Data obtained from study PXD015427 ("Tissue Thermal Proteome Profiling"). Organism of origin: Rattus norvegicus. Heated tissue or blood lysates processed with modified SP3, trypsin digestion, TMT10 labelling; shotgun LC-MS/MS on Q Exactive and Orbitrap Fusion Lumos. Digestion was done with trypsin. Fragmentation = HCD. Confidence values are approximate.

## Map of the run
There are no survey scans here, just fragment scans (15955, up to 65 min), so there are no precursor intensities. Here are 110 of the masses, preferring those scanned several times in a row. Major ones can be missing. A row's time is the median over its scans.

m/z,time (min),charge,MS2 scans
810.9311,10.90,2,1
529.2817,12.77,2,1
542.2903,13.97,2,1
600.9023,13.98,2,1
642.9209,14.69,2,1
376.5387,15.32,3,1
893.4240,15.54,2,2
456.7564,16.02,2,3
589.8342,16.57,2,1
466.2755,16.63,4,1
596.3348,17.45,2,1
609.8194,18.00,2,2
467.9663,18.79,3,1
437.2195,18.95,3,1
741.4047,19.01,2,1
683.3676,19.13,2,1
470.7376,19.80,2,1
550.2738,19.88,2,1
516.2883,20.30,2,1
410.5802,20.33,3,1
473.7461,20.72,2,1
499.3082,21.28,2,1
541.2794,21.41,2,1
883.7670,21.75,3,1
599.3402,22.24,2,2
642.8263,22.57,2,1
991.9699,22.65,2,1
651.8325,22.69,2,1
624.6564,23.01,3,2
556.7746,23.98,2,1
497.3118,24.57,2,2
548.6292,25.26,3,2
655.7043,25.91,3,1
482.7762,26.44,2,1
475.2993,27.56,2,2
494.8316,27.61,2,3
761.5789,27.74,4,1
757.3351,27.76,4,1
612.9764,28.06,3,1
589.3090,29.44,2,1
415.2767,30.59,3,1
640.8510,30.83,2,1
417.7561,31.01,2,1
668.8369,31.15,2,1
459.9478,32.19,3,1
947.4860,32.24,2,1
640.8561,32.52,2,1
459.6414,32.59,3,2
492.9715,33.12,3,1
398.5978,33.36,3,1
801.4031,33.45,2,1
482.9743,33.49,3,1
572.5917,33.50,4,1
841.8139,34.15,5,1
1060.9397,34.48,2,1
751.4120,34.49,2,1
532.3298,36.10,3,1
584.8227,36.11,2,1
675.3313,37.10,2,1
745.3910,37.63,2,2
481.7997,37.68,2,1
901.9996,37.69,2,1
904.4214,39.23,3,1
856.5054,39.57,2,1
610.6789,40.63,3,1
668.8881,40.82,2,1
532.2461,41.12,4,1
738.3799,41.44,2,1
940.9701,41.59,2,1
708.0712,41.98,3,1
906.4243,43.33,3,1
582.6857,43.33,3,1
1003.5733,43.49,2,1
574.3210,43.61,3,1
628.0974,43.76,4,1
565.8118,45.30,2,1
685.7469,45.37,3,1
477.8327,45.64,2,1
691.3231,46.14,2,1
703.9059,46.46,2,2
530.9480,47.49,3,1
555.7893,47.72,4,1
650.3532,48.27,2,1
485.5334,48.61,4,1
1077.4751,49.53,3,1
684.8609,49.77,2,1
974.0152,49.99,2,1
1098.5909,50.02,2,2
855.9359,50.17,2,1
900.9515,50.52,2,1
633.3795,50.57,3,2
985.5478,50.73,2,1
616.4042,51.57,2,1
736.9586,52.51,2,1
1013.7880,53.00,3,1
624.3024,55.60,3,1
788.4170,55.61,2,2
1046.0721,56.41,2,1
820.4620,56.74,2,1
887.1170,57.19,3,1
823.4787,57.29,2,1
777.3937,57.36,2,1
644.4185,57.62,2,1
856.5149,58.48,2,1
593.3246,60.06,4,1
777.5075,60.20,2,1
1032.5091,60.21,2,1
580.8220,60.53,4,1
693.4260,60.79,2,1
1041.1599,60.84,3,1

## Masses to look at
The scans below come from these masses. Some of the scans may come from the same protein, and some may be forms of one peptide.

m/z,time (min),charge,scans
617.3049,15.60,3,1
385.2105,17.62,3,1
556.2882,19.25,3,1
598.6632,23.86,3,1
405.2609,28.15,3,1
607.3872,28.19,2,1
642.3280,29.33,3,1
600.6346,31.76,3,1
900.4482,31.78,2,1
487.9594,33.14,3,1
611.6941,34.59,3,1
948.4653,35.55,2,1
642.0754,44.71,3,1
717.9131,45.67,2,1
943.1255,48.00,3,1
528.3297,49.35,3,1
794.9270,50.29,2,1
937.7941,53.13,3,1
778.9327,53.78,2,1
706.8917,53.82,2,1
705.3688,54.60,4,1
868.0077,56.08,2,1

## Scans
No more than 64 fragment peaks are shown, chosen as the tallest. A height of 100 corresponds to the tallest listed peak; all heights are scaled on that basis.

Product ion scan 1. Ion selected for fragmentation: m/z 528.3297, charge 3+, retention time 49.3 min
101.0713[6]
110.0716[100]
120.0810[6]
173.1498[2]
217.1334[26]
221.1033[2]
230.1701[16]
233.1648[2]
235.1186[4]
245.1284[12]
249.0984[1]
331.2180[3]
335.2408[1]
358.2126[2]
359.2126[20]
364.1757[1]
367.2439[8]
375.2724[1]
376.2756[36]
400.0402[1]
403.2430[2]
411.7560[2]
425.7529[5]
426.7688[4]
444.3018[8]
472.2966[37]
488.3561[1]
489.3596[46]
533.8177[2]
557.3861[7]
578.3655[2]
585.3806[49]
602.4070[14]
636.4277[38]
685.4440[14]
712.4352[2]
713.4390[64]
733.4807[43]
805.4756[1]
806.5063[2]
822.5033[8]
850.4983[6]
Best hit: (tmt)-ELLQHPFLK(tmt)
Assignment confidence: 0.99
Ions assigned:
376.28 → y1 +K(tmt)
489.36 → y2 +L
636.43 → y3 +F
733.48 → y4 +P
367.24 → y4++
359.21 → b1 +(tmt)-E
472.30 → b2 +L
585.38 → b3 +L
713.44 → b4 +Q
850.50 → b5 +H
425.75 → b5++
331.22 → a1
444.30 → a2
557.39 → a3
685.44 → a4
822.50 → a5
217.13 → int. PF-CO
235.12 → int. HP
245.13 → int. PF
358.21 → int. PFL
101.07 → imm Q
110.07 → imm H
120.08 → imm F
230.17 → cleaved tag

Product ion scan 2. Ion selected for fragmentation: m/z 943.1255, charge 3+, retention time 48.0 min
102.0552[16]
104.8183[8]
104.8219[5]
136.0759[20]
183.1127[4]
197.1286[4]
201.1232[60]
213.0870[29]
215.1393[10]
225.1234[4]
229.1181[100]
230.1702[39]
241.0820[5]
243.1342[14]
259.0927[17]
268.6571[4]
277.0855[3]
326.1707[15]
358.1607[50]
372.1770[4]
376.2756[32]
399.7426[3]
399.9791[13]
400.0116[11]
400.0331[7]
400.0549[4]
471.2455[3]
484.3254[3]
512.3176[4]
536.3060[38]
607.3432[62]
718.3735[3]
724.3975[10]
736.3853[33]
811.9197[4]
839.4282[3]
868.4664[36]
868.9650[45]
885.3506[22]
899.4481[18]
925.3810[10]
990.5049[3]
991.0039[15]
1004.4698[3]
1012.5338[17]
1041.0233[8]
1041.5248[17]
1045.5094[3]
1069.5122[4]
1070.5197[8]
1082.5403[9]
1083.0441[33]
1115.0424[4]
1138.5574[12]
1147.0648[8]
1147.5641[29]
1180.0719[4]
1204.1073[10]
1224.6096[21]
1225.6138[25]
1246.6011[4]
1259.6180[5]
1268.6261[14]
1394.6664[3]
Best hit: VEELEM(ox)TEDIRLEPDLYEAC(cam)K(tmt)
Assignment confidence: 0.99
Ions assigned:
376.28 → y1 +K(tmt)
536.31 → y2 +C(cam)
268.66 → y2++
607.34 → y3 +A
736.39 → y4 +E
899.45 → y5 +Y
1012.53 → y6 +L
1224.61 → y8 +PD
811.92 → y11++ +RLE
868.47 → y12++ +I
990.50 → y14++ +ED
1041.02 → y15++ +T
229.12 → b2 +VE
358.16 → b3 +E
471.25 → b4 +L
718.37 → y4-H2O
201.12 → a2
213.09 → int. PD
215.14 → int. EL-CO
225.12 → int. EL-H2O
241.08 → int. EE-H2O
243.13 → int. EL
259.09 → int. EE
277.09 → int. EM(ox)
326.17 → int. PDL
372.18 → int. EEL
512.32 → int. IRLE
102.06 → imm E
136.08 → imm Y
230.17 → cleaved tag
868.97 → y12++ 13C
1041.52 → y15++ 13C
1225.61 → y8 13C

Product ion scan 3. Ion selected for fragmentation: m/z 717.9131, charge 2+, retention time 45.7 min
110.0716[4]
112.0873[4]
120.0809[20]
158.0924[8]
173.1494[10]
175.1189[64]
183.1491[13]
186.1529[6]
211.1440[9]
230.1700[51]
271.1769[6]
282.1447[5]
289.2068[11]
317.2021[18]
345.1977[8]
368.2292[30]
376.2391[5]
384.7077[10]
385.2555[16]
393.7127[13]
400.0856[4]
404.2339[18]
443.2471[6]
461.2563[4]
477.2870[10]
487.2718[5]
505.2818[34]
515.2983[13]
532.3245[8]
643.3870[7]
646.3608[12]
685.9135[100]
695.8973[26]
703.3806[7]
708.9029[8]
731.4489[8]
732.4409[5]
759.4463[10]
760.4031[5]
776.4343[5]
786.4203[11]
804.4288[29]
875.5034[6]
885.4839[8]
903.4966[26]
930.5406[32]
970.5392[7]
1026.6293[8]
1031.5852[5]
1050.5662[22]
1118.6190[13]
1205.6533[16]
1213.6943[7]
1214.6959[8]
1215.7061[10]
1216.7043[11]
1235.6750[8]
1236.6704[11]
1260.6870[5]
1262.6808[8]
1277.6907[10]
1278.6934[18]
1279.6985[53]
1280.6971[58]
Best hit: (tmt)-SSTPTTVFPIR
Assignment confidence: 0.99
Ions assigned:
175.12 → y1 +R
385.26 → y3 +PI
532.32 → y4 +F
732.44 → y6 +TV
930.54 → y8 +PT
1031.59 → y9 +T
1118.62 → y10 +S
317.20 → b1 +(tmt)-S
404.23 → b2 +S
505.28 → b3 +T
703.38 → b5 +PT
804.43 → b6 +T
903.50 → b7 +V
1050.57 → b8 +F
158.09 → y1-NH3
271.18 → y2-NH3
368.23 → y3-NH3
515.30 → y4-NH3
487.27 → b3-H2O
786.42 → b6-H2O
885.48 → b7-H2O
289.21 → a1
376.24 → a2
477.29 → a3
776.43 → a6
875.50 → a7
708.90 → parent-H2O++
183.15 → int. PI-CO
211.14 → int. PI
112.09 → imm R-NH3
120.08 → imm F
230.17 → cleaved tag

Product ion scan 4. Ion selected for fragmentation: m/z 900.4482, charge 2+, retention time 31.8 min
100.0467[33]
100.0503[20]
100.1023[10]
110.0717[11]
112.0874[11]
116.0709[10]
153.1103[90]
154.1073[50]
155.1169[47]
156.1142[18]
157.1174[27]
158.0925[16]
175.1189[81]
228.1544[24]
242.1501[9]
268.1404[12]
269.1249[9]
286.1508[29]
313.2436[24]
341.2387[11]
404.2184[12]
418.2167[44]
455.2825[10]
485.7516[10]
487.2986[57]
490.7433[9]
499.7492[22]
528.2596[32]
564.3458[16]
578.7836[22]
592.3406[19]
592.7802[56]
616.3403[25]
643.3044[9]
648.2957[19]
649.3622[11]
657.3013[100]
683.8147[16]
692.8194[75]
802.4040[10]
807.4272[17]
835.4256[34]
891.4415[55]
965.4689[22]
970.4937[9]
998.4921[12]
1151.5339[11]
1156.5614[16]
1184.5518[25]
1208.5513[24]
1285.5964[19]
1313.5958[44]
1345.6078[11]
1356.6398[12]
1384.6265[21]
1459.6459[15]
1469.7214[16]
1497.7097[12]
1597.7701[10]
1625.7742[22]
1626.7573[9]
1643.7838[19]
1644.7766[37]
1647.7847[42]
Best hit: (tmt)-APGHGASVDDSPFGTR
Assignment confidence: 0.90
Ions assigned:
175.12 → y1 +R
1151.53 → y11
1208.55 → y12 +G
1345.61 → y13 +H
455.28 → b3 +(tmt)-APG
592.34 → b4 +H
649.36 → b5 +G
807.43 → b7 +AS
1625.77 → b15
158.09 → y1-NH3
1384.63 → y14-H2O
692.82 → y14-H2O++
564.35 → a4
1597.77 → a15
891.44 → parent-H2O++
110.07 → imm H
112.09 → imm R-NH3

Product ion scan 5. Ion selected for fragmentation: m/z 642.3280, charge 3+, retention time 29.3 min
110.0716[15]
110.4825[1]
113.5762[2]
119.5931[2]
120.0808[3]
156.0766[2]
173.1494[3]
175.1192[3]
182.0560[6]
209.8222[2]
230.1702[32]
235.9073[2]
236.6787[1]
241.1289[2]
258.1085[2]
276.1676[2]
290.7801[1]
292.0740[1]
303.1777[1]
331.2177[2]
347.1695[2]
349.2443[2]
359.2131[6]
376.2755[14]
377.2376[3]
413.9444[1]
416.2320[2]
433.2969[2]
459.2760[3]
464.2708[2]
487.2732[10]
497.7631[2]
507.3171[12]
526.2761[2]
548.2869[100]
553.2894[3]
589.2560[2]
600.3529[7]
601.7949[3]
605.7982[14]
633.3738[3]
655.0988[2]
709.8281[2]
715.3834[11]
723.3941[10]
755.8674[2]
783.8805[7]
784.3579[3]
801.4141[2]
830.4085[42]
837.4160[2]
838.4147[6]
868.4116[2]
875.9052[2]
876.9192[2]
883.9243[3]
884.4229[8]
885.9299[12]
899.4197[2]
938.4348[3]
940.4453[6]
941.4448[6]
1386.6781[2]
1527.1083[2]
Best hit: (tmt)-EGALDDTRDSEMK(tmt)
Assignment confidence: 0.99
Ions assigned:
376.28 → y1 +K(tmt)
507.32 → y2 +M
723.39 → y4 +SE
838.41 → y5 +D
497.76 → y6++ +R
548.29 → y7++ +T
605.80 → y8++ +D
783.88 → y12++
359.21 → b1 +(tmt)-E
416.23 → b2 +G
487.27 → b3 +A
600.35 → b4 +L
715.38 → b5 +D
830.41 → b6 +D
601.79 → b9++ +TRD
709.83 → b11++ +SE
331.22 → a1
459.28 → a3
230.17 → cleaved tag

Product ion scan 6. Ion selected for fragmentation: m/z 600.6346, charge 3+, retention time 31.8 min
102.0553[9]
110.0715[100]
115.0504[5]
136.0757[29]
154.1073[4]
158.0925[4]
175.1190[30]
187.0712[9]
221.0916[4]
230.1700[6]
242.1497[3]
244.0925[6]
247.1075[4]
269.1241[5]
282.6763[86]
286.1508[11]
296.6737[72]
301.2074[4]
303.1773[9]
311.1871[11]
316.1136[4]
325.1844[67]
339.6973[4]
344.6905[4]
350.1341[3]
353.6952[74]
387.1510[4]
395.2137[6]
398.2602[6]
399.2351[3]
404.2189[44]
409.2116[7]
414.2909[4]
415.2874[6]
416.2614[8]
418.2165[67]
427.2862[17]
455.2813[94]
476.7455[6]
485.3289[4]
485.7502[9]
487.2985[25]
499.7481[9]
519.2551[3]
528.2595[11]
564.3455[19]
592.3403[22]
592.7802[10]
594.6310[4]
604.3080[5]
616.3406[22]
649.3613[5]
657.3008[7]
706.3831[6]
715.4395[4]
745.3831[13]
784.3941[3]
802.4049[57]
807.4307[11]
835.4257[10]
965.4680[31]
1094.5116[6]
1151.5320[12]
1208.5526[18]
Same neutral mass as scan 4, in a different charge state and at about the same time. Recurring here: scan 4's b3, b4, b5, b7, y1, y11 and y12.
Best hit: (tmt)-APGHGASVDDSPFGTR
Assignment confidence: 0.90
Ions assigned:
175.12 → y1 +R
1151.53 → y11
1208.55 → y12 +G
301.21 → b1 +(tmt)-A
398.26 → b2 +P
455.28 → b3 +G
592.34 → b4 +H
296.67 → b4++
649.36 → b5 +G
325.18 → b5++
807.43 → b7 +AS
404.22 → b7++
158.09 → y1-NH3
395.21 → b7-H2O++
427.29 → a3
564.35 → a4
594.63 → parent-H2O+++
110.07 → imm H
230.17 → cleaved tag

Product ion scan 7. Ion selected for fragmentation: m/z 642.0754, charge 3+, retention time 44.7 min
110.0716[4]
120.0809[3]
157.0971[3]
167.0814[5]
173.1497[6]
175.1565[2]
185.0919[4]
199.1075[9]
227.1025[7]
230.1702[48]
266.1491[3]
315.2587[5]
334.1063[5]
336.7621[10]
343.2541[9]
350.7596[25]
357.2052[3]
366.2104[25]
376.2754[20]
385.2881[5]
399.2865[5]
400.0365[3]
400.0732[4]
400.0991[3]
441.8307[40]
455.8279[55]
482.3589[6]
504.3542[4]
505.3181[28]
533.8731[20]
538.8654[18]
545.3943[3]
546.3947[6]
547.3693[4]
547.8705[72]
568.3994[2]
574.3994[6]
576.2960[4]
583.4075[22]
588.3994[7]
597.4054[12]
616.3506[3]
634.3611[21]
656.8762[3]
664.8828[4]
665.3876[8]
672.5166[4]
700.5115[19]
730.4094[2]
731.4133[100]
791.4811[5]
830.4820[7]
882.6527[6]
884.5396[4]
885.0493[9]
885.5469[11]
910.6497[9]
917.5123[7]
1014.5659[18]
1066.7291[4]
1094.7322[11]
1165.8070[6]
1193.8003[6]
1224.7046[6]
Best hit: (tmt)-LK(tmt)PLPSVPEEK(tmt)
Assignment confidence: 0.99
Ions assigned:
376.28 → y1 +K(tmt)
505.32 → y2 +E
634.36 → y3 +E
731.41 → y4 +P
366.21 → y4++
830.48 → y5 +V
917.51 → y6 +S
1014.57 → y7 +P
1224.70 → y9 +PL
791.48 → y10++ +K(tmt)
343.25 → b1 +(tmt)-L
700.51 → b2 +K(tmt)
350.76 → b2++
399.29 → b3++ +P
910.65 → b4 +L
455.83 → b4++
504.35 → b5++ +P
1094.73 → b6 +S
547.87 → b6++
1193.80 → b7 +V
597.41 → b7++
616.35 → y3-H2O
357.21 → y4-H2O++
538.87 → b6-H2O++
588.40 → b7-H2O++
315.26 → a1
672.52 → a2
882.65 → a4
1165.81 → a7
157.10 → int. PS-CO
167.08 → int. PS-H2O
185.09 → int. PS
199.11 → int. PE-CO
227.10 → int. PE
568.40 → int. K(tmt)PL
230.17 → cleaved tag

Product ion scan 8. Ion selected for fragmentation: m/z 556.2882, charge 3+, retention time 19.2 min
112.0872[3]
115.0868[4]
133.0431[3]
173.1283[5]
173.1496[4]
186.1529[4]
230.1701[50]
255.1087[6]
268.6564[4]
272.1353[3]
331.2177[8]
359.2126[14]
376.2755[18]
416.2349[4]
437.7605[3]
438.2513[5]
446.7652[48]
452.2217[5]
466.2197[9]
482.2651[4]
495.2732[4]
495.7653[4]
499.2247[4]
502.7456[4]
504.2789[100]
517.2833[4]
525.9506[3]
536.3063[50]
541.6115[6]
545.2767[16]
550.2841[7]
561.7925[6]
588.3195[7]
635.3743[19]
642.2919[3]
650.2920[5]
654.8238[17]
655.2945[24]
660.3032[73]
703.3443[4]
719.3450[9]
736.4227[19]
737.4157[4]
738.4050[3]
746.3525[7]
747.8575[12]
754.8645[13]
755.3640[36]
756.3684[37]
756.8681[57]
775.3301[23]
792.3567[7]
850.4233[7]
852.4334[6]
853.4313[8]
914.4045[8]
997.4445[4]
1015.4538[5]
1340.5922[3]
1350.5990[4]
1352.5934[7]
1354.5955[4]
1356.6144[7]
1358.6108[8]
Best hit: (tmt)-EGEDDRTVC(cam)K(tmt)
Assignment confidence: 0.99
Ions assigned:
376.28 → y1 +K(tmt)
536.31 → y2 +C(cam)
268.66 → y2++
635.37 → y3 +V
736.42 → y4 +T
446.77 → y5++ +R
504.28 → y6++ +D
561.79 → y7++ +D
654.82 → y9++ +GE
359.21 → b1 +(tmt)-E
416.23 → b2 +G
545.28 → b3 +E
660.30 → b4 +D
775.33 → b5 +D
466.22 → b6++ +R
437.76 → y5-H2O++
438.25 → y5-NH3++
495.27 → y6-H2O++
495.77 → y6-NH3++
642.29 → b4-H2O
914.40 → b6-NH3
1015.45 → b7-NH3
331.22 → a1
517.28 → a3
550.28 → parent-H2O+++
272.14 → int. DR
112.09 → imm R-NH3
133.04 → imm C(cam)
230.17 → cleaved tag

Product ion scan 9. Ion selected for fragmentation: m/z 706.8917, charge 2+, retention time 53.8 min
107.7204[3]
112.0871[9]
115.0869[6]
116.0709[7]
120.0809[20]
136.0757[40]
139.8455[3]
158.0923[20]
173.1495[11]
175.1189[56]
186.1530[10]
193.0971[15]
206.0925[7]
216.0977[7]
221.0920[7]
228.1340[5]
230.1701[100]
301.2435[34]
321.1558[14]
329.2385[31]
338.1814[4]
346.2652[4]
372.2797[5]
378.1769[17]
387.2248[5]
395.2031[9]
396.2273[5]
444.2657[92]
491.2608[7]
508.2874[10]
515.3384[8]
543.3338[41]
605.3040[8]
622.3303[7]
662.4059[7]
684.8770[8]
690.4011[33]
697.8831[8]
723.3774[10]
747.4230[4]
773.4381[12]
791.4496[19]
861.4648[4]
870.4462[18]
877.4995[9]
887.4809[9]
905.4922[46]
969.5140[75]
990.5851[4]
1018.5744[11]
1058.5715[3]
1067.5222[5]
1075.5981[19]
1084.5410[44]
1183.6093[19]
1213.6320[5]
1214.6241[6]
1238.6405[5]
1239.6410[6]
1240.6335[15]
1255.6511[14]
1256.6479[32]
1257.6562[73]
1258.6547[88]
Best hit: (tmt)-VDVFTNLGYR
Assignment confidence: 0.99
Ions assigned:
175.12 → y1 +R
338.18 → y2 +Y
395.20 → y3 +G
508.29 → y4 +L
622.33 → y5 +N
723.38 → y6 +T
870.45 → y7 +F
969.51 → y8 +V
1084.54 → y9 +D
329.24 → b1 +(tmt)-V
444.27 → b2 +D
543.33 → b3 +V
690.40 → b4 +F
791.45 → b5 +T
905.49 → b6 +N
1018.57 → b7 +L
1075.60 → b8 +G
158.09 → y1-NH3
321.16 → y2-NH3
378.18 → y3-NH3
491.26 → y4-NH3
605.30 → y5-NH3
1067.52 → y9-NH3
773.44 → b5-H2O
887.48 → b6-H2O
1058.57 → b8-NH3
301.24 → a1
515.34 → a3
662.41 → a4
877.50 → a6
990.59 → a7
697.88 → parent-H2O++
193.10 → int. GY-CO
216.10 → int. TN
221.09 → int. GY
228.13 → int. NL
112.09 → imm R-NH3
120.08 → imm F
136.08 → imm Y
230.17 → cleaved tag

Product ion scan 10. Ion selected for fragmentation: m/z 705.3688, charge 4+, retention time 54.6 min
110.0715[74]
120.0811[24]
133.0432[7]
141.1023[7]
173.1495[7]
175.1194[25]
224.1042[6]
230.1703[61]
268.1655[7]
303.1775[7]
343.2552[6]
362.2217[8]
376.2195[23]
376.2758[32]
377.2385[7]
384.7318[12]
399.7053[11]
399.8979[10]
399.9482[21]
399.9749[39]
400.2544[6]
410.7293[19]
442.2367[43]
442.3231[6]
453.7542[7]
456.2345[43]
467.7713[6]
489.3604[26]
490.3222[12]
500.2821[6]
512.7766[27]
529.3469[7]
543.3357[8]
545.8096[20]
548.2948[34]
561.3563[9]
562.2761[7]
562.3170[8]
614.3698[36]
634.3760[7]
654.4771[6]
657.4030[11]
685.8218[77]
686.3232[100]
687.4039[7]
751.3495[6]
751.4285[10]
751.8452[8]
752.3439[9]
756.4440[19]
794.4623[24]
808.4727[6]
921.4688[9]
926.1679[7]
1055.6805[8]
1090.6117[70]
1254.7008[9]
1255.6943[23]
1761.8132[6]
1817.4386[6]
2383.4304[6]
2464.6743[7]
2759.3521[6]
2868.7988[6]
Best hit: (tmt)-IEAAHC(cam)LAC(cam)DMLIPAQHQLLQR at M+1
Assignment confidence: 0.99
Ions assigned:
175.12 → y1 +R
303.18 → y2 +Q
529.35 → y4 +LL
657.40 → y5 +Q
794.46 → y6 +H
1090.61 → y9 +PAQ
545.81 → y9++
343.26 → b1 +(tmt)-I
543.34 → b3 +EA
614.37 → b4 +A
751.43 → b5 +H
376.22 → b5++
456.23 → b6++ +C(cam)
512.78 → b7++ +L
548.29 → b8++ +A
685.82 → b10++ +C(cam)D
751.35 → b11++ +M
562.28 → int. PAQHQ
110.07 → imm H
133.04 → imm C(cam)
230.17 → cleaved tag
686.32 → b10++ 13C
751.85 → b11++ 13C
752.34 → b11++ 13C2

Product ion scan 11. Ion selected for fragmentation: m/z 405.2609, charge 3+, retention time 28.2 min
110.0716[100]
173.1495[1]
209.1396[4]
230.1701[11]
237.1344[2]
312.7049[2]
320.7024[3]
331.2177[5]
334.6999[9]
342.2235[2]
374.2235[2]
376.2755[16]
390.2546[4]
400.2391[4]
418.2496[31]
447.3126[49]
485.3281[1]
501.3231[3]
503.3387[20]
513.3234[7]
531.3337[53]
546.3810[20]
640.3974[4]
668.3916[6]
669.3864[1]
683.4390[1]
Best hit: (tmt)-TSLHVAK(tmt)
Assignment confidence: 0.99
Ions assigned:
376.28 → y1 +K(tmt)
447.31 → y2 +A
546.38 → y3 +V
683.44 → y4 +H
342.22 → y4++
331.22 → b1 +(tmt)-T
418.25 → b2 +S
531.33 → b3 +L
668.39 → b4 +H
334.70 → b4++
400.24 → b2-H2O
513.32 → b3-H2O
390.25 → a2
503.34 → a3
640.40 → a4
209.14 → int. HV-CO
237.13 → int. HV
110.07 → imm H
230.17 → cleaved tag

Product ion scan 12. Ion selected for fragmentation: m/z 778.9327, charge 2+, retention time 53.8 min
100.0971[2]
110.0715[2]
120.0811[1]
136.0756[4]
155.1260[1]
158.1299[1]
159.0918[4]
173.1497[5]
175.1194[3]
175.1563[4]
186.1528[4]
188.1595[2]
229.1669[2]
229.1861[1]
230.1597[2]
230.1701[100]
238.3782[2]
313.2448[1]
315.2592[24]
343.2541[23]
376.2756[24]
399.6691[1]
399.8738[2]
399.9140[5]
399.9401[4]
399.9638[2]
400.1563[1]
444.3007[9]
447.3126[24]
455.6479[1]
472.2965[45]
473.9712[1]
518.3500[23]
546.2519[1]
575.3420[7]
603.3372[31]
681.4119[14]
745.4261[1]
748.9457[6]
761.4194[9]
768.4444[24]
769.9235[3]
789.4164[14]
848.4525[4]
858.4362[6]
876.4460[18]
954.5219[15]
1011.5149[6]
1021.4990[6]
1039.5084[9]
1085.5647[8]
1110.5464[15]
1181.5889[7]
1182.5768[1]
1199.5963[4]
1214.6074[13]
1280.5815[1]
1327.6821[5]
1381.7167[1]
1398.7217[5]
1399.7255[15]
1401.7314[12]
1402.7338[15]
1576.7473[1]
Best hit: (tmt)-IEMWSYAAK(tmt)
Assignment confidence: 0.99
Ions assigned:
376.28 → y1 +K(tmt)
447.31 → y2 +A
518.35 → y3 +A
681.41 → y4 +Y
768.44 → y5 +S
954.52 → y6 +W
1085.56 → y7 +M
1214.61 → y8 +E
343.25 → b1 +(tmt)-I
472.30 → b2 +E
603.34 → b3 +M
789.42 → b4 +W
876.45 → b5 +S
1039.51 → b6 +Y
1110.55 → b7 +A
1181.59 → b8 +A
858.44 → b5-H2O
1021.50 → b6-H2O
315.26 → a1
444.30 → a2
575.34 → a3
761.42 → a4
848.45 → a5
1011.51 → a6
769.92 → parent-H2O++
136.08 → imm Y
159.09 → imm W
230.17 → cleaved tag

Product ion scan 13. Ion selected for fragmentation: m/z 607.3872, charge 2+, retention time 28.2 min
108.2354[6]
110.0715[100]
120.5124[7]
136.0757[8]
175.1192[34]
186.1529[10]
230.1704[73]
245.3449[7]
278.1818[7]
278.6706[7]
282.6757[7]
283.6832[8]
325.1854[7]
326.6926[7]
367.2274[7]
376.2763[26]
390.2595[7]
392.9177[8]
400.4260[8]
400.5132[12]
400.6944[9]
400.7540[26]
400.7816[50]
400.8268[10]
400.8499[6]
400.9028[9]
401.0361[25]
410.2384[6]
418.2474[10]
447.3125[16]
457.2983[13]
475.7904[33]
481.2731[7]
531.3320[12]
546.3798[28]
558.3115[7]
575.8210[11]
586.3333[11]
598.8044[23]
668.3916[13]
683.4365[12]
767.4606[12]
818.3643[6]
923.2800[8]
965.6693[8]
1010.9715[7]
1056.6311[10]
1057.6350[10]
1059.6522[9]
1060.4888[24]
The same neutral mass as scan 11, in a different charge state and at about the same time. The peaks in common include that scan's b2, b3, b4, y1, y2, y3 and y4.
Best hit: (tmt)-TSLHVAK(tmt)
Assignment confidence: 0.95
Ions assigned:
376.28 → y1 +K(tmt)
447.31 → y2 +A
546.38 → y3 +V
683.44 → y4 +H
418.25 → b2 +(tmt)-TS
531.33 → b3 +L
668.39 → b4 +H
767.46 → b5 +V
110.07 → imm H
230.17 → cleaved tag

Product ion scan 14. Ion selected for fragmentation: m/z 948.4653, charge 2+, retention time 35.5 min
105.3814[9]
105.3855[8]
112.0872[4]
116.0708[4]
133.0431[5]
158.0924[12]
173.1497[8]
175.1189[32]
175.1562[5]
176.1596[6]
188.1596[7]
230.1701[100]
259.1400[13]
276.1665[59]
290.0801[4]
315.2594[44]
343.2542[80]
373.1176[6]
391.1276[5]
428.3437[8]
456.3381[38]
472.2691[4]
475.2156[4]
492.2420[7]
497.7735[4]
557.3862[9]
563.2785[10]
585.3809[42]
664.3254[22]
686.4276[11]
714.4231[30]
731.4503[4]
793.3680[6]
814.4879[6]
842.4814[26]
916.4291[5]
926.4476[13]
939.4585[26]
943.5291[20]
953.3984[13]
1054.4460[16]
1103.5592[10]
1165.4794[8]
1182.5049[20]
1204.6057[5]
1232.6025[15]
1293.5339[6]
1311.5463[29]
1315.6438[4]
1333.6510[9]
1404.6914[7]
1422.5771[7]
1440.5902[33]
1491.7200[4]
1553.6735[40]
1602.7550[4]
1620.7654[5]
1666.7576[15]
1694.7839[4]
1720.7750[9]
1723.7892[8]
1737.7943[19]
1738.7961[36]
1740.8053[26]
Best hit: (tmt)-LLEEQTC(cam)ETASETR
Assignment confidence: 0.99
Ions assigned:
175.12 → y1 +R
276.17 → y2 +T
492.24 → y4 +SE
563.28 → y5 +A
664.33 → y6 +T
793.37 → y7 +E
953.40 → y8 +C(cam)
1054.45 → y9 +T
1182.50 → y10 +Q
1311.55 → y11 +E
1440.59 → y12 +E
1553.67 → y13 +L
343.25 → b1 +(tmt)-L
456.34 → b2 +L
585.38 → b3 +E
714.42 → b4 +E
842.48 → b5 +Q
943.53 → b6 +T
1103.56 → b7 +C(cam)
1232.60 → b8 +E
1333.65 → b9 +T
1404.69 → b10 +A
1491.72 → b11 +S
1620.77 → b12 +E
158.09 → y1-NH3
259.14 → y2-NH3
475.22 → y4-NH3
1165.48 → y10-NH3
1293.53 → y11-H2O
1422.58 → y12-H2O
1315.64 → b9-H2O
1602.76 → b12-H2O
315.26 → a1
428.34 → a2
557.39 → a3
686.43 → a4
814.49 → a5
1204.61 → a8
939.46 → parent-H2O++
290.08 → int. C(cam)E
373.12 → int. TC(cam)E-H2O
391.13 → int. TC(cam)E
112.09 → imm R-NH3
133.04 → imm C(cam)
230.17 → cleaved tag

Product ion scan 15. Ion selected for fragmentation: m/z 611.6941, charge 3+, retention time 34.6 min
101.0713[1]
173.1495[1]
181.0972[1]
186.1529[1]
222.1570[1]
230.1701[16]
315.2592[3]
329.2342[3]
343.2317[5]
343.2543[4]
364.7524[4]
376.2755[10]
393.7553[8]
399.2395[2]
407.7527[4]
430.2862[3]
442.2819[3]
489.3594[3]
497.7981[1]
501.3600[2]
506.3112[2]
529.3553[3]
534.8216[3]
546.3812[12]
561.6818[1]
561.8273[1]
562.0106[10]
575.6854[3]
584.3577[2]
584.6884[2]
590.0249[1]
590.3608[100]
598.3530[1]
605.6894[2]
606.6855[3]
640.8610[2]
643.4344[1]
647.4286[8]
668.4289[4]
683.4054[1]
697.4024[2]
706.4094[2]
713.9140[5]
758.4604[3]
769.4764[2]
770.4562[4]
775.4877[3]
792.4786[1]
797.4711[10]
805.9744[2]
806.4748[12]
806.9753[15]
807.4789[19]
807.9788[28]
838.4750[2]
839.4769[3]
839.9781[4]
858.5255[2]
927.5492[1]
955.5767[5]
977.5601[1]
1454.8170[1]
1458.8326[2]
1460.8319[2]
Best hit: (tmt)-ISVREPM(ox)QTGIK(tmt)
Assignment confidence: 0.99
Ions assigned:
376.28 → y1 +K(tmt)
489.36 → y2 +I
546.38 → y3 +G
647.43 → y4 +T
775.49 → y5 +Q
343.25 → b1 +(tmt)-I
430.29 → b2 +S
529.36 → b3 +V
343.23 → b4++ +R
407.75 → b5++ +E
758.46 → y5-NH3
858.53 → y6-CH4SO
955.58 → y7-CH4SO
668.43 → b4-NH3
797.47 → b5-NH3
399.24 → b5-NH3++
315.26 → a1
501.36 → a3
590.36 → parent-CH4SO+++
605.69 → parent-H2O+++
101.07 → imm Q
230.17 → cleaved tag

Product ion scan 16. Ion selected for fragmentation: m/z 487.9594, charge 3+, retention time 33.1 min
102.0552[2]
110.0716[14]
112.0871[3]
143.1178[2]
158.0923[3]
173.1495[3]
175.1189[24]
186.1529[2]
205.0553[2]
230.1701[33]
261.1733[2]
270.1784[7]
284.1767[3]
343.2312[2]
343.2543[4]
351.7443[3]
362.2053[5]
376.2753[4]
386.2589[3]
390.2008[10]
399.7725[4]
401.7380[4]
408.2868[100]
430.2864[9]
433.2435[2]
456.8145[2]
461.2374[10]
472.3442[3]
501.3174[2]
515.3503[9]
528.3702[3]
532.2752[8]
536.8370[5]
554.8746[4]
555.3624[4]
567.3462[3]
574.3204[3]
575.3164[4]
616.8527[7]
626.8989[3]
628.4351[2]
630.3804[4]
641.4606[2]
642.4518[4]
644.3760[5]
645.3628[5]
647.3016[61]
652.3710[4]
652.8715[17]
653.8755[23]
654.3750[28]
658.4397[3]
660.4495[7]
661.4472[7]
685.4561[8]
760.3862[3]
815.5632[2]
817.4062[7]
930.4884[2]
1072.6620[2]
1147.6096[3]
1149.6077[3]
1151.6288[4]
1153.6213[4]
Best hit: (tmt)-C(cam)AADLGLK(tmt)R
Assignment confidence: 0.99
Ions assigned:
175.12 → y1 +R
351.74 → y4++ +GLK(tmt)
815.56 → y5 +L
408.29 → y5++
501.32 → y7++ +AD
1072.66 → y8 +A
536.84 → y8++
390.20 → b1 +(tmt)-C(cam)
461.24 → b2 +A
532.28 → b3 +A
647.30 → b4 +D
760.39 → b5 +L
817.41 → b6 +G
930.49 → b7 +L
644.38 → b8++ +K(tmt)
158.09 → y1-NH3
515.35 → y2-NH3
628.44 → y3-NH3
685.46 → y4-NH3
343.23 → y4-NH3++
399.77 → y5-NH3++
362.21 → a1
433.24 → a2
528.37 → int. GLK(tmt)
112.09 → imm R-NH3
230.17 → cleaved tag

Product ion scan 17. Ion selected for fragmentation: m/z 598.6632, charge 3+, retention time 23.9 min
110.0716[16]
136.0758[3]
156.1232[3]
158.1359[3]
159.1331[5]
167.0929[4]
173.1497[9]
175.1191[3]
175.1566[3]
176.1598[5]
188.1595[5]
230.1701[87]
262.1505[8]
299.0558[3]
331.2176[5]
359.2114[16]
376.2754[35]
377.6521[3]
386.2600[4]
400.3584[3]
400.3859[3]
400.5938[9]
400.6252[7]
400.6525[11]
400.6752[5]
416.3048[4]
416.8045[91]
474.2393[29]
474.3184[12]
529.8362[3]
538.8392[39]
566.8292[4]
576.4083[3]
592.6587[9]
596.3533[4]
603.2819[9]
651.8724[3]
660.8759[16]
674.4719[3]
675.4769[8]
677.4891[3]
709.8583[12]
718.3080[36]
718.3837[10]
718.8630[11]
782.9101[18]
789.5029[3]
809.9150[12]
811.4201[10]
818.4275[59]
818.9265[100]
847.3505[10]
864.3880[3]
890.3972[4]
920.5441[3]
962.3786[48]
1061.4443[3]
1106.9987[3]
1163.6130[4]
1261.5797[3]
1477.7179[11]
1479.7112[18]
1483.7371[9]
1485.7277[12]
Best hit: (tmt)-EDEDEDVK(tmt)K(tmt)
Assignment confidence: 0.99
Ions assigned:
376.28 → y1 +K(tmt)
416.80 → y3++ +VK(tmt)
474.32 → y4++ +D
538.84 → y5++ +E
596.35 → y6++ +D
660.88 → y7++ +E
718.38 → y8++ +D
359.21 → b1 +(tmt)-E
474.24 → b2 +D
603.28 → b3 +E
718.31 → b4 +D
847.35 → b5 +E
962.38 → b6 +D
1061.44 → b7 +V
709.86 → b8++ +K(tmt)
529.84 → y5-H2O++
651.87 → y7-H2O++
331.22 → a1
592.66 → parent-H2O+++
230.17 → cleaved tag

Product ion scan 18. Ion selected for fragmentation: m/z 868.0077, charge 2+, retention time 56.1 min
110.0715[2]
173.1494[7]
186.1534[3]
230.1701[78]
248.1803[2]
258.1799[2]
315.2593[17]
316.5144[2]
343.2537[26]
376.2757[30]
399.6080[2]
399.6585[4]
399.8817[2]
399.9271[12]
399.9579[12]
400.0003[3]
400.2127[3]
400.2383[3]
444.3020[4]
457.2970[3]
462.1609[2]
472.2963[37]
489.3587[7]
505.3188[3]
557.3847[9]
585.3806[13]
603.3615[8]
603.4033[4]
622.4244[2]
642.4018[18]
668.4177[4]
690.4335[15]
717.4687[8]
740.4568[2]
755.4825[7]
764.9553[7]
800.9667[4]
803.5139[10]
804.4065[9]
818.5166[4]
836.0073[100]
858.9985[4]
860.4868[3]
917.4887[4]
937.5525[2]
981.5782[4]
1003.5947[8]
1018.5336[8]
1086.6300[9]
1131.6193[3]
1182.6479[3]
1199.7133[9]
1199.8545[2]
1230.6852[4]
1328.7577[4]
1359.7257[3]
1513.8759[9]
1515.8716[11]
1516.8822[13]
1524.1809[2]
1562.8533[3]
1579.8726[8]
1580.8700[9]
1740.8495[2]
Best hit: (tmt)-LELM(ox)AEISNLK(tmt)
Assignment confidence: 0.99
Ions assigned:
376.28 → y1 +K(tmt)
489.36 → y2 +L
603.40 → y3 +N
690.43 → y4 +S
803.51 → y5 +I
1003.59 → y7 +AE
343.25 → b1 +(tmt)-L
472.30 → b2 +E
585.38 → b3 +L
1359.73 → b10
1086.63 → y8-CH4SO
1199.71 → y9-CH4SO
1328.76 → y10-CH4SO
668.42 → b4-CH4SO
981.58 → b7-CH4SO
1182.65 → b9-CH4SO
315.26 → a1
444.30 → a2
557.38 → a3
836.01 → parent-CH4SO++
859.00 → parent-H2O++
230.17 → cleaved tag

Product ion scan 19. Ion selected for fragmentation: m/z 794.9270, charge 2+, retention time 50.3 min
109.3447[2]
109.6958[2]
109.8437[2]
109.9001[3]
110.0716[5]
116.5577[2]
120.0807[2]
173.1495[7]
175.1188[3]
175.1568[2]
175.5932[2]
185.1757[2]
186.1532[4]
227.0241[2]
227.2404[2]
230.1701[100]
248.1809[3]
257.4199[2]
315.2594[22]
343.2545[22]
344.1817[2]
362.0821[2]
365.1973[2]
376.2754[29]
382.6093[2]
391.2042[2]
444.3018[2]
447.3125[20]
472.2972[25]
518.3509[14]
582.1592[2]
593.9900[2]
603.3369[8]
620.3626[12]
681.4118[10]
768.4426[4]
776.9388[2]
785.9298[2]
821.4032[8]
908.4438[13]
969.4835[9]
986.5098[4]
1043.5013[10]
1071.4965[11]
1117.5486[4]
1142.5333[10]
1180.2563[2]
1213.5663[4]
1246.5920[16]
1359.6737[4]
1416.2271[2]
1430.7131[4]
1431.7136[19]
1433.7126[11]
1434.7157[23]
Against scan 12, the neutral mass is about 31.99 Da heavier. Recurring here: scan 12's b1, b2, b3, y1, y2, y3, y4 and y5. Moved by the same mass: scan 12's b4 to 821.40, b5 to 908.44, b6 to 1071.50, b7 to 1142.53, b8 to 1213.57.
Best hit: (tmt)-IEMW(diox)SYAAK(tmt)
Assignment confidence: 0.90
Ions assigned:
376.28 → y1 +K(tmt)
447.31 → y2 +A
518.35 → y3 +A
681.41 → y4 +Y
768.44 → y5 +S
986.51 → y6 +W(diox)
1117.55 → y7 +M
1246.59 → y8 +E
343.25 → b1 +(tmt)-I
472.30 → b2 +E
603.34 → b3 +M
821.40 → b4 +W(diox)
908.44 → b5 +S
1071.50 → b6 +Y
1142.53 → b7 +A
1213.57 → b8 +A
969.48 → y6-NH3
315.26 → a1
444.30 → a2
1043.50 → a6
230.17 → cleaved tag

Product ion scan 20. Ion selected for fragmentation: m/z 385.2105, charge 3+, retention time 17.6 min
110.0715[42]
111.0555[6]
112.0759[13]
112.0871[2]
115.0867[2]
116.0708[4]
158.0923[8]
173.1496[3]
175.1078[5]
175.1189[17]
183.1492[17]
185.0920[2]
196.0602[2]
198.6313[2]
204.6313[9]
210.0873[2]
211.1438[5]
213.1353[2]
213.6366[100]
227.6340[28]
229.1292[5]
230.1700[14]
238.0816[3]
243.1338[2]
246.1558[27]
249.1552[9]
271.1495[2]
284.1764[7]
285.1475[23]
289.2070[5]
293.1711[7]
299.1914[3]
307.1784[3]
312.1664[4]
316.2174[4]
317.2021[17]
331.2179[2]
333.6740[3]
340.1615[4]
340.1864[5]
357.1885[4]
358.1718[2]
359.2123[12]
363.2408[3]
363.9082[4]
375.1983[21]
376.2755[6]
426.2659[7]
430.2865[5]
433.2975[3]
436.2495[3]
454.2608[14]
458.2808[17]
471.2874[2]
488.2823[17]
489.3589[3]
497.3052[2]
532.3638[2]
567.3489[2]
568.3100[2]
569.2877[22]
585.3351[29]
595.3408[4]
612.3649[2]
Best hit: (tmt)-SHDPIEAR
Assignment confidence: 0.99
Ions assigned:
175.12 → y1 +R
246.16 → y2 +A
375.20 → y3 +E
488.28 → y4 +I
585.34 → y5 +P
293.17 → y5++
317.20 → b1 +(tmt)-S
454.26 → b2 +H
227.63 → b2++
569.29 → b3 +D
285.15 → b3++
333.67 → b4++ +P
158.09 → y1-NH3
229.13 → y2-NH3
357.19 → y3-H2O
358.17 → y3-NH3
568.31 → y5-NH3
436.25 → b2-H2O
289.21 → a1
426.27 → a2
183.15 → int. PI-CO
211.14 → int. PI
243.13 → int. IE
340.19 → int. PIE
110.07 → imm H
112.09 → imm R-NH3
230.17 → cleaved tag

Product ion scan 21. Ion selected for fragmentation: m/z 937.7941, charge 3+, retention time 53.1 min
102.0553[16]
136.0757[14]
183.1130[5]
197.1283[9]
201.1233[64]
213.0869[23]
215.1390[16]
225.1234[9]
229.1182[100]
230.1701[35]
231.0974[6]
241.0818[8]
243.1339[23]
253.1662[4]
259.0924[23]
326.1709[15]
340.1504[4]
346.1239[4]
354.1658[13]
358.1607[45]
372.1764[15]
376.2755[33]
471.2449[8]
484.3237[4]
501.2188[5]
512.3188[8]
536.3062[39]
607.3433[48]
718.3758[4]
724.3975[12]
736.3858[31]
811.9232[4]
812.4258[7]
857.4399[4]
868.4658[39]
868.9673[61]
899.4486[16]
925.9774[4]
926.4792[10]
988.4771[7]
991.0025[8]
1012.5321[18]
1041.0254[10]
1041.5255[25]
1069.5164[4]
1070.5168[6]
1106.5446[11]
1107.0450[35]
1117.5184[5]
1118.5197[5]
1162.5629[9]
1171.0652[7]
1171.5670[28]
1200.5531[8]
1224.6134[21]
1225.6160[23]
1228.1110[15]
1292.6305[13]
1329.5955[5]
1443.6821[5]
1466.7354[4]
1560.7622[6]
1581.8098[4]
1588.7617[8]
Against scan 2, the neutral mass is about 15.99 Da lighter. Shared peaks include scan 2's y3, y4, y5, y6, y8, y11++, y12++ and y15++.
Best hit: VEELEMTEDIRLEPDLYEAC(cam)K(tmt)
Assignment confidence: 0.99
Ions assigned:
376.28 → y1 +K(tmt)
536.31 → y2 +C(cam)
607.34 → y3 +A
736.39 → y4 +E
899.45 → y5 +Y
1012.53 → y6 +L
1224.61 → y8 +PD
1466.74 → y10 +LE
811.92 → y11++ +R
868.47 → y12++ +I
925.98 → y13++ +D
1041.03 → y15++ +TE
1106.54 → y16++ +M
1171.07 → y17++ +E
229.12 → b2 +VE
358.16 → b3 +E
471.24 → b4 +L
718.38 → y4-H2O
1162.56 → y17-NH3++
340.15 → b3-H2O
201.12 → a2
213.09 → int. PD
215.14 → int. EL-CO
225.12 → int. EL-H2O
231.10 → int. TE
241.08 → int. EE-H2O
243.13 → int. EL
259.09 → int. EE
326.17 → int. PDL
346.12 → int. TED
354.17 → int. EEL-H2O
372.18 → int. EEL
501.22 → int. EELE
512.32 → int. IRLE
102.06 → imm E
136.08 → imm Y
230.17 → cleaved tag
812.43 → y11++ 13C
868.97 → y12++ 13C
1225.62 → y8 13C

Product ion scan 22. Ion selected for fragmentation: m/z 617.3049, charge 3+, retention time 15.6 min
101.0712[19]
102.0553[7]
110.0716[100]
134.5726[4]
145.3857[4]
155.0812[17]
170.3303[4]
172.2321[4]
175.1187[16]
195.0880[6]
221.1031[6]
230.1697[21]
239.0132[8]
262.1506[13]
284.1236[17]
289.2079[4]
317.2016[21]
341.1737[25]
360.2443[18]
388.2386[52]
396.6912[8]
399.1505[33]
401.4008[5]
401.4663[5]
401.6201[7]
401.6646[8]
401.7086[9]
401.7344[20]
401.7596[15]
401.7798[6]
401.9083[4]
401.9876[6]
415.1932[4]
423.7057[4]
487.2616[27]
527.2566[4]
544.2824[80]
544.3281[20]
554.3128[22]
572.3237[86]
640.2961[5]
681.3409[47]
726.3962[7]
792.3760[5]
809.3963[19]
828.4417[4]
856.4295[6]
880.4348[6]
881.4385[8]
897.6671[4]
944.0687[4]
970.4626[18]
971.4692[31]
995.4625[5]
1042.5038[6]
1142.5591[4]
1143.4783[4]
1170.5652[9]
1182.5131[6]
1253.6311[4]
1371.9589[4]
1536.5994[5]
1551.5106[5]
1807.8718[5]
Best hit: (tmt)-SAPSPGEDAQHGPQSR
Assignment confidence: 0.99
Ions assigned:
175.12 → y1 +R
262.15 → y2 +S
487.26 → y4 +PQ
544.28 → y5 +G
681.34 → y6 +H
341.17 → y6++
809.40 → y7 +Q
880.43 → y8 +A
995.46 → y9 +D
317.20 → b1 +(tmt)-S
388.24 → b2 +A
572.32 → b4 +PS
726.40 → b6 +PG
970.46 → b8 +ED
527.26 → y5-NH3
792.38 → y7-NH3
396.69 → y7-NH3++
554.31 → b4-H2O
289.21 → a1
360.24 → a2
544.33 → a4
155.08 → int. PG
195.09 → int. HG
284.12 → int. PGE
399.15 → int. PGED
101.07 → imm Q
102.06 → imm E
110.07 → imm H
230.17 → cleaved tag

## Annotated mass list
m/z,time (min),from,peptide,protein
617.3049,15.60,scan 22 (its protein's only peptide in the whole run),(tmt)-SAPSPGEDAQHGPQSR,Pcolce (rests on one peptide)
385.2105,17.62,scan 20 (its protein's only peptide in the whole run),(tmt)-SHDPIEAR,Ank2 (rests on one peptide)
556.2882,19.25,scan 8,(tmt)-EGEDDRTVC(cam)K(tmt),Clu
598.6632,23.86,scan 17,(tmt)-EDEDEDVK(tmt)K(tmt),Akap8
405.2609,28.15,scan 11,(tmt)-TSLHVAK(tmt),Akap8
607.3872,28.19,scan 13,(tmt)-TSLHVAK(tmt),Akap8
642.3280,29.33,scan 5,(tmt)-EGALDDTRDSEMK(tmt),Clu
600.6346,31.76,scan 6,(tmt)-APGHGASVDDSPFGTR,Ppfibp1
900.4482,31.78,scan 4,(tmt)-APGHGASVDDSPFGTR,Ppfibp1
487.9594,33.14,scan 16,(tmt)-C(cam)AADLGLK(tmt)R,Hint1
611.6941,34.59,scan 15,(tmt)-ISVREPM(ox)QTGIK(tmt),Atp5f1a
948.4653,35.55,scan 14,(tmt)-LLEEQTC(cam)ETASETR,Akap8
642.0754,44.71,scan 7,(tmt)-LK(tmt)PLPSVPEEK(tmt),Pak2
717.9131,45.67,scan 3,(tmt)-SSTPTTVFPIR,Thoc6
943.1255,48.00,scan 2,VEELEM(ox)TEDIRLEPDLYEAC(cam)K(tmt),Glg1
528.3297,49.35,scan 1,(tmt)-ELLQHPFLK(tmt),Pak2 (or a close relative)
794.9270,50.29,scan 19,(tmt)-IEMW(diox)SYAAK(tmt),Glg1
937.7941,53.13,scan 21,VEELEMTEDIRLEPDLYEAC(cam)K(tmt),Glg1
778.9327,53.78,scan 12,(tmt)-IEMWSYAAK(tmt),Glg1
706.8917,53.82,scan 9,(tmt)-VDVFTNLGYR,Thoc6
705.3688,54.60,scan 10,(tmt)-IEAAHC(cam)LAC(cam)DMLIPAQHQLLQR at M+1,Akap8
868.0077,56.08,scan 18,(tmt)-LELM(ox)AEISNLK(tmt),Ppfibp1

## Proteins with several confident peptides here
- Scans 1 and 7: 2 peptides of Serine/threonine-protein kinase PAK 2 (Pak2, Q64303). These scans cover residues 37-47 and 493-501 of its 524 residues. 1 of the peptides could also come from a close relative.
- Scans 2, 12, 19 and 21: 2 peptides of Golgi apparatus protein 1 (Glg1, Q62638). These scans cover residues 799-819 and 1108-1116 of its 1171 residues.
- Scans 3 and 9: 2 peptides of THO complex subunit 6 homolog (Thoc6, Q6AY87). These scans cover residues 248-258 and 326-335 of its 341 residues.
- Scans 4, 6 and 18: 2 peptides of PPFIA binding protein 1 (Ppfibp1, A0A8I6ATF2). These scans cover residues 170-180 and 506-521 of its 1022 residues.
- Scans 5 and 8: 2 peptides of Clusterin (Clu, Q6P7S6). These scans cover residues 81-93 and 276-285 of its 447 residues.
- Scans 10, 11, 13, 14 and 17: 4 peptides of A-kinase anchor protein 8 (Akap8, Q63014). These scans cover residues 359-367, 474-495, 516-522 and 620-633 of its 687 residues.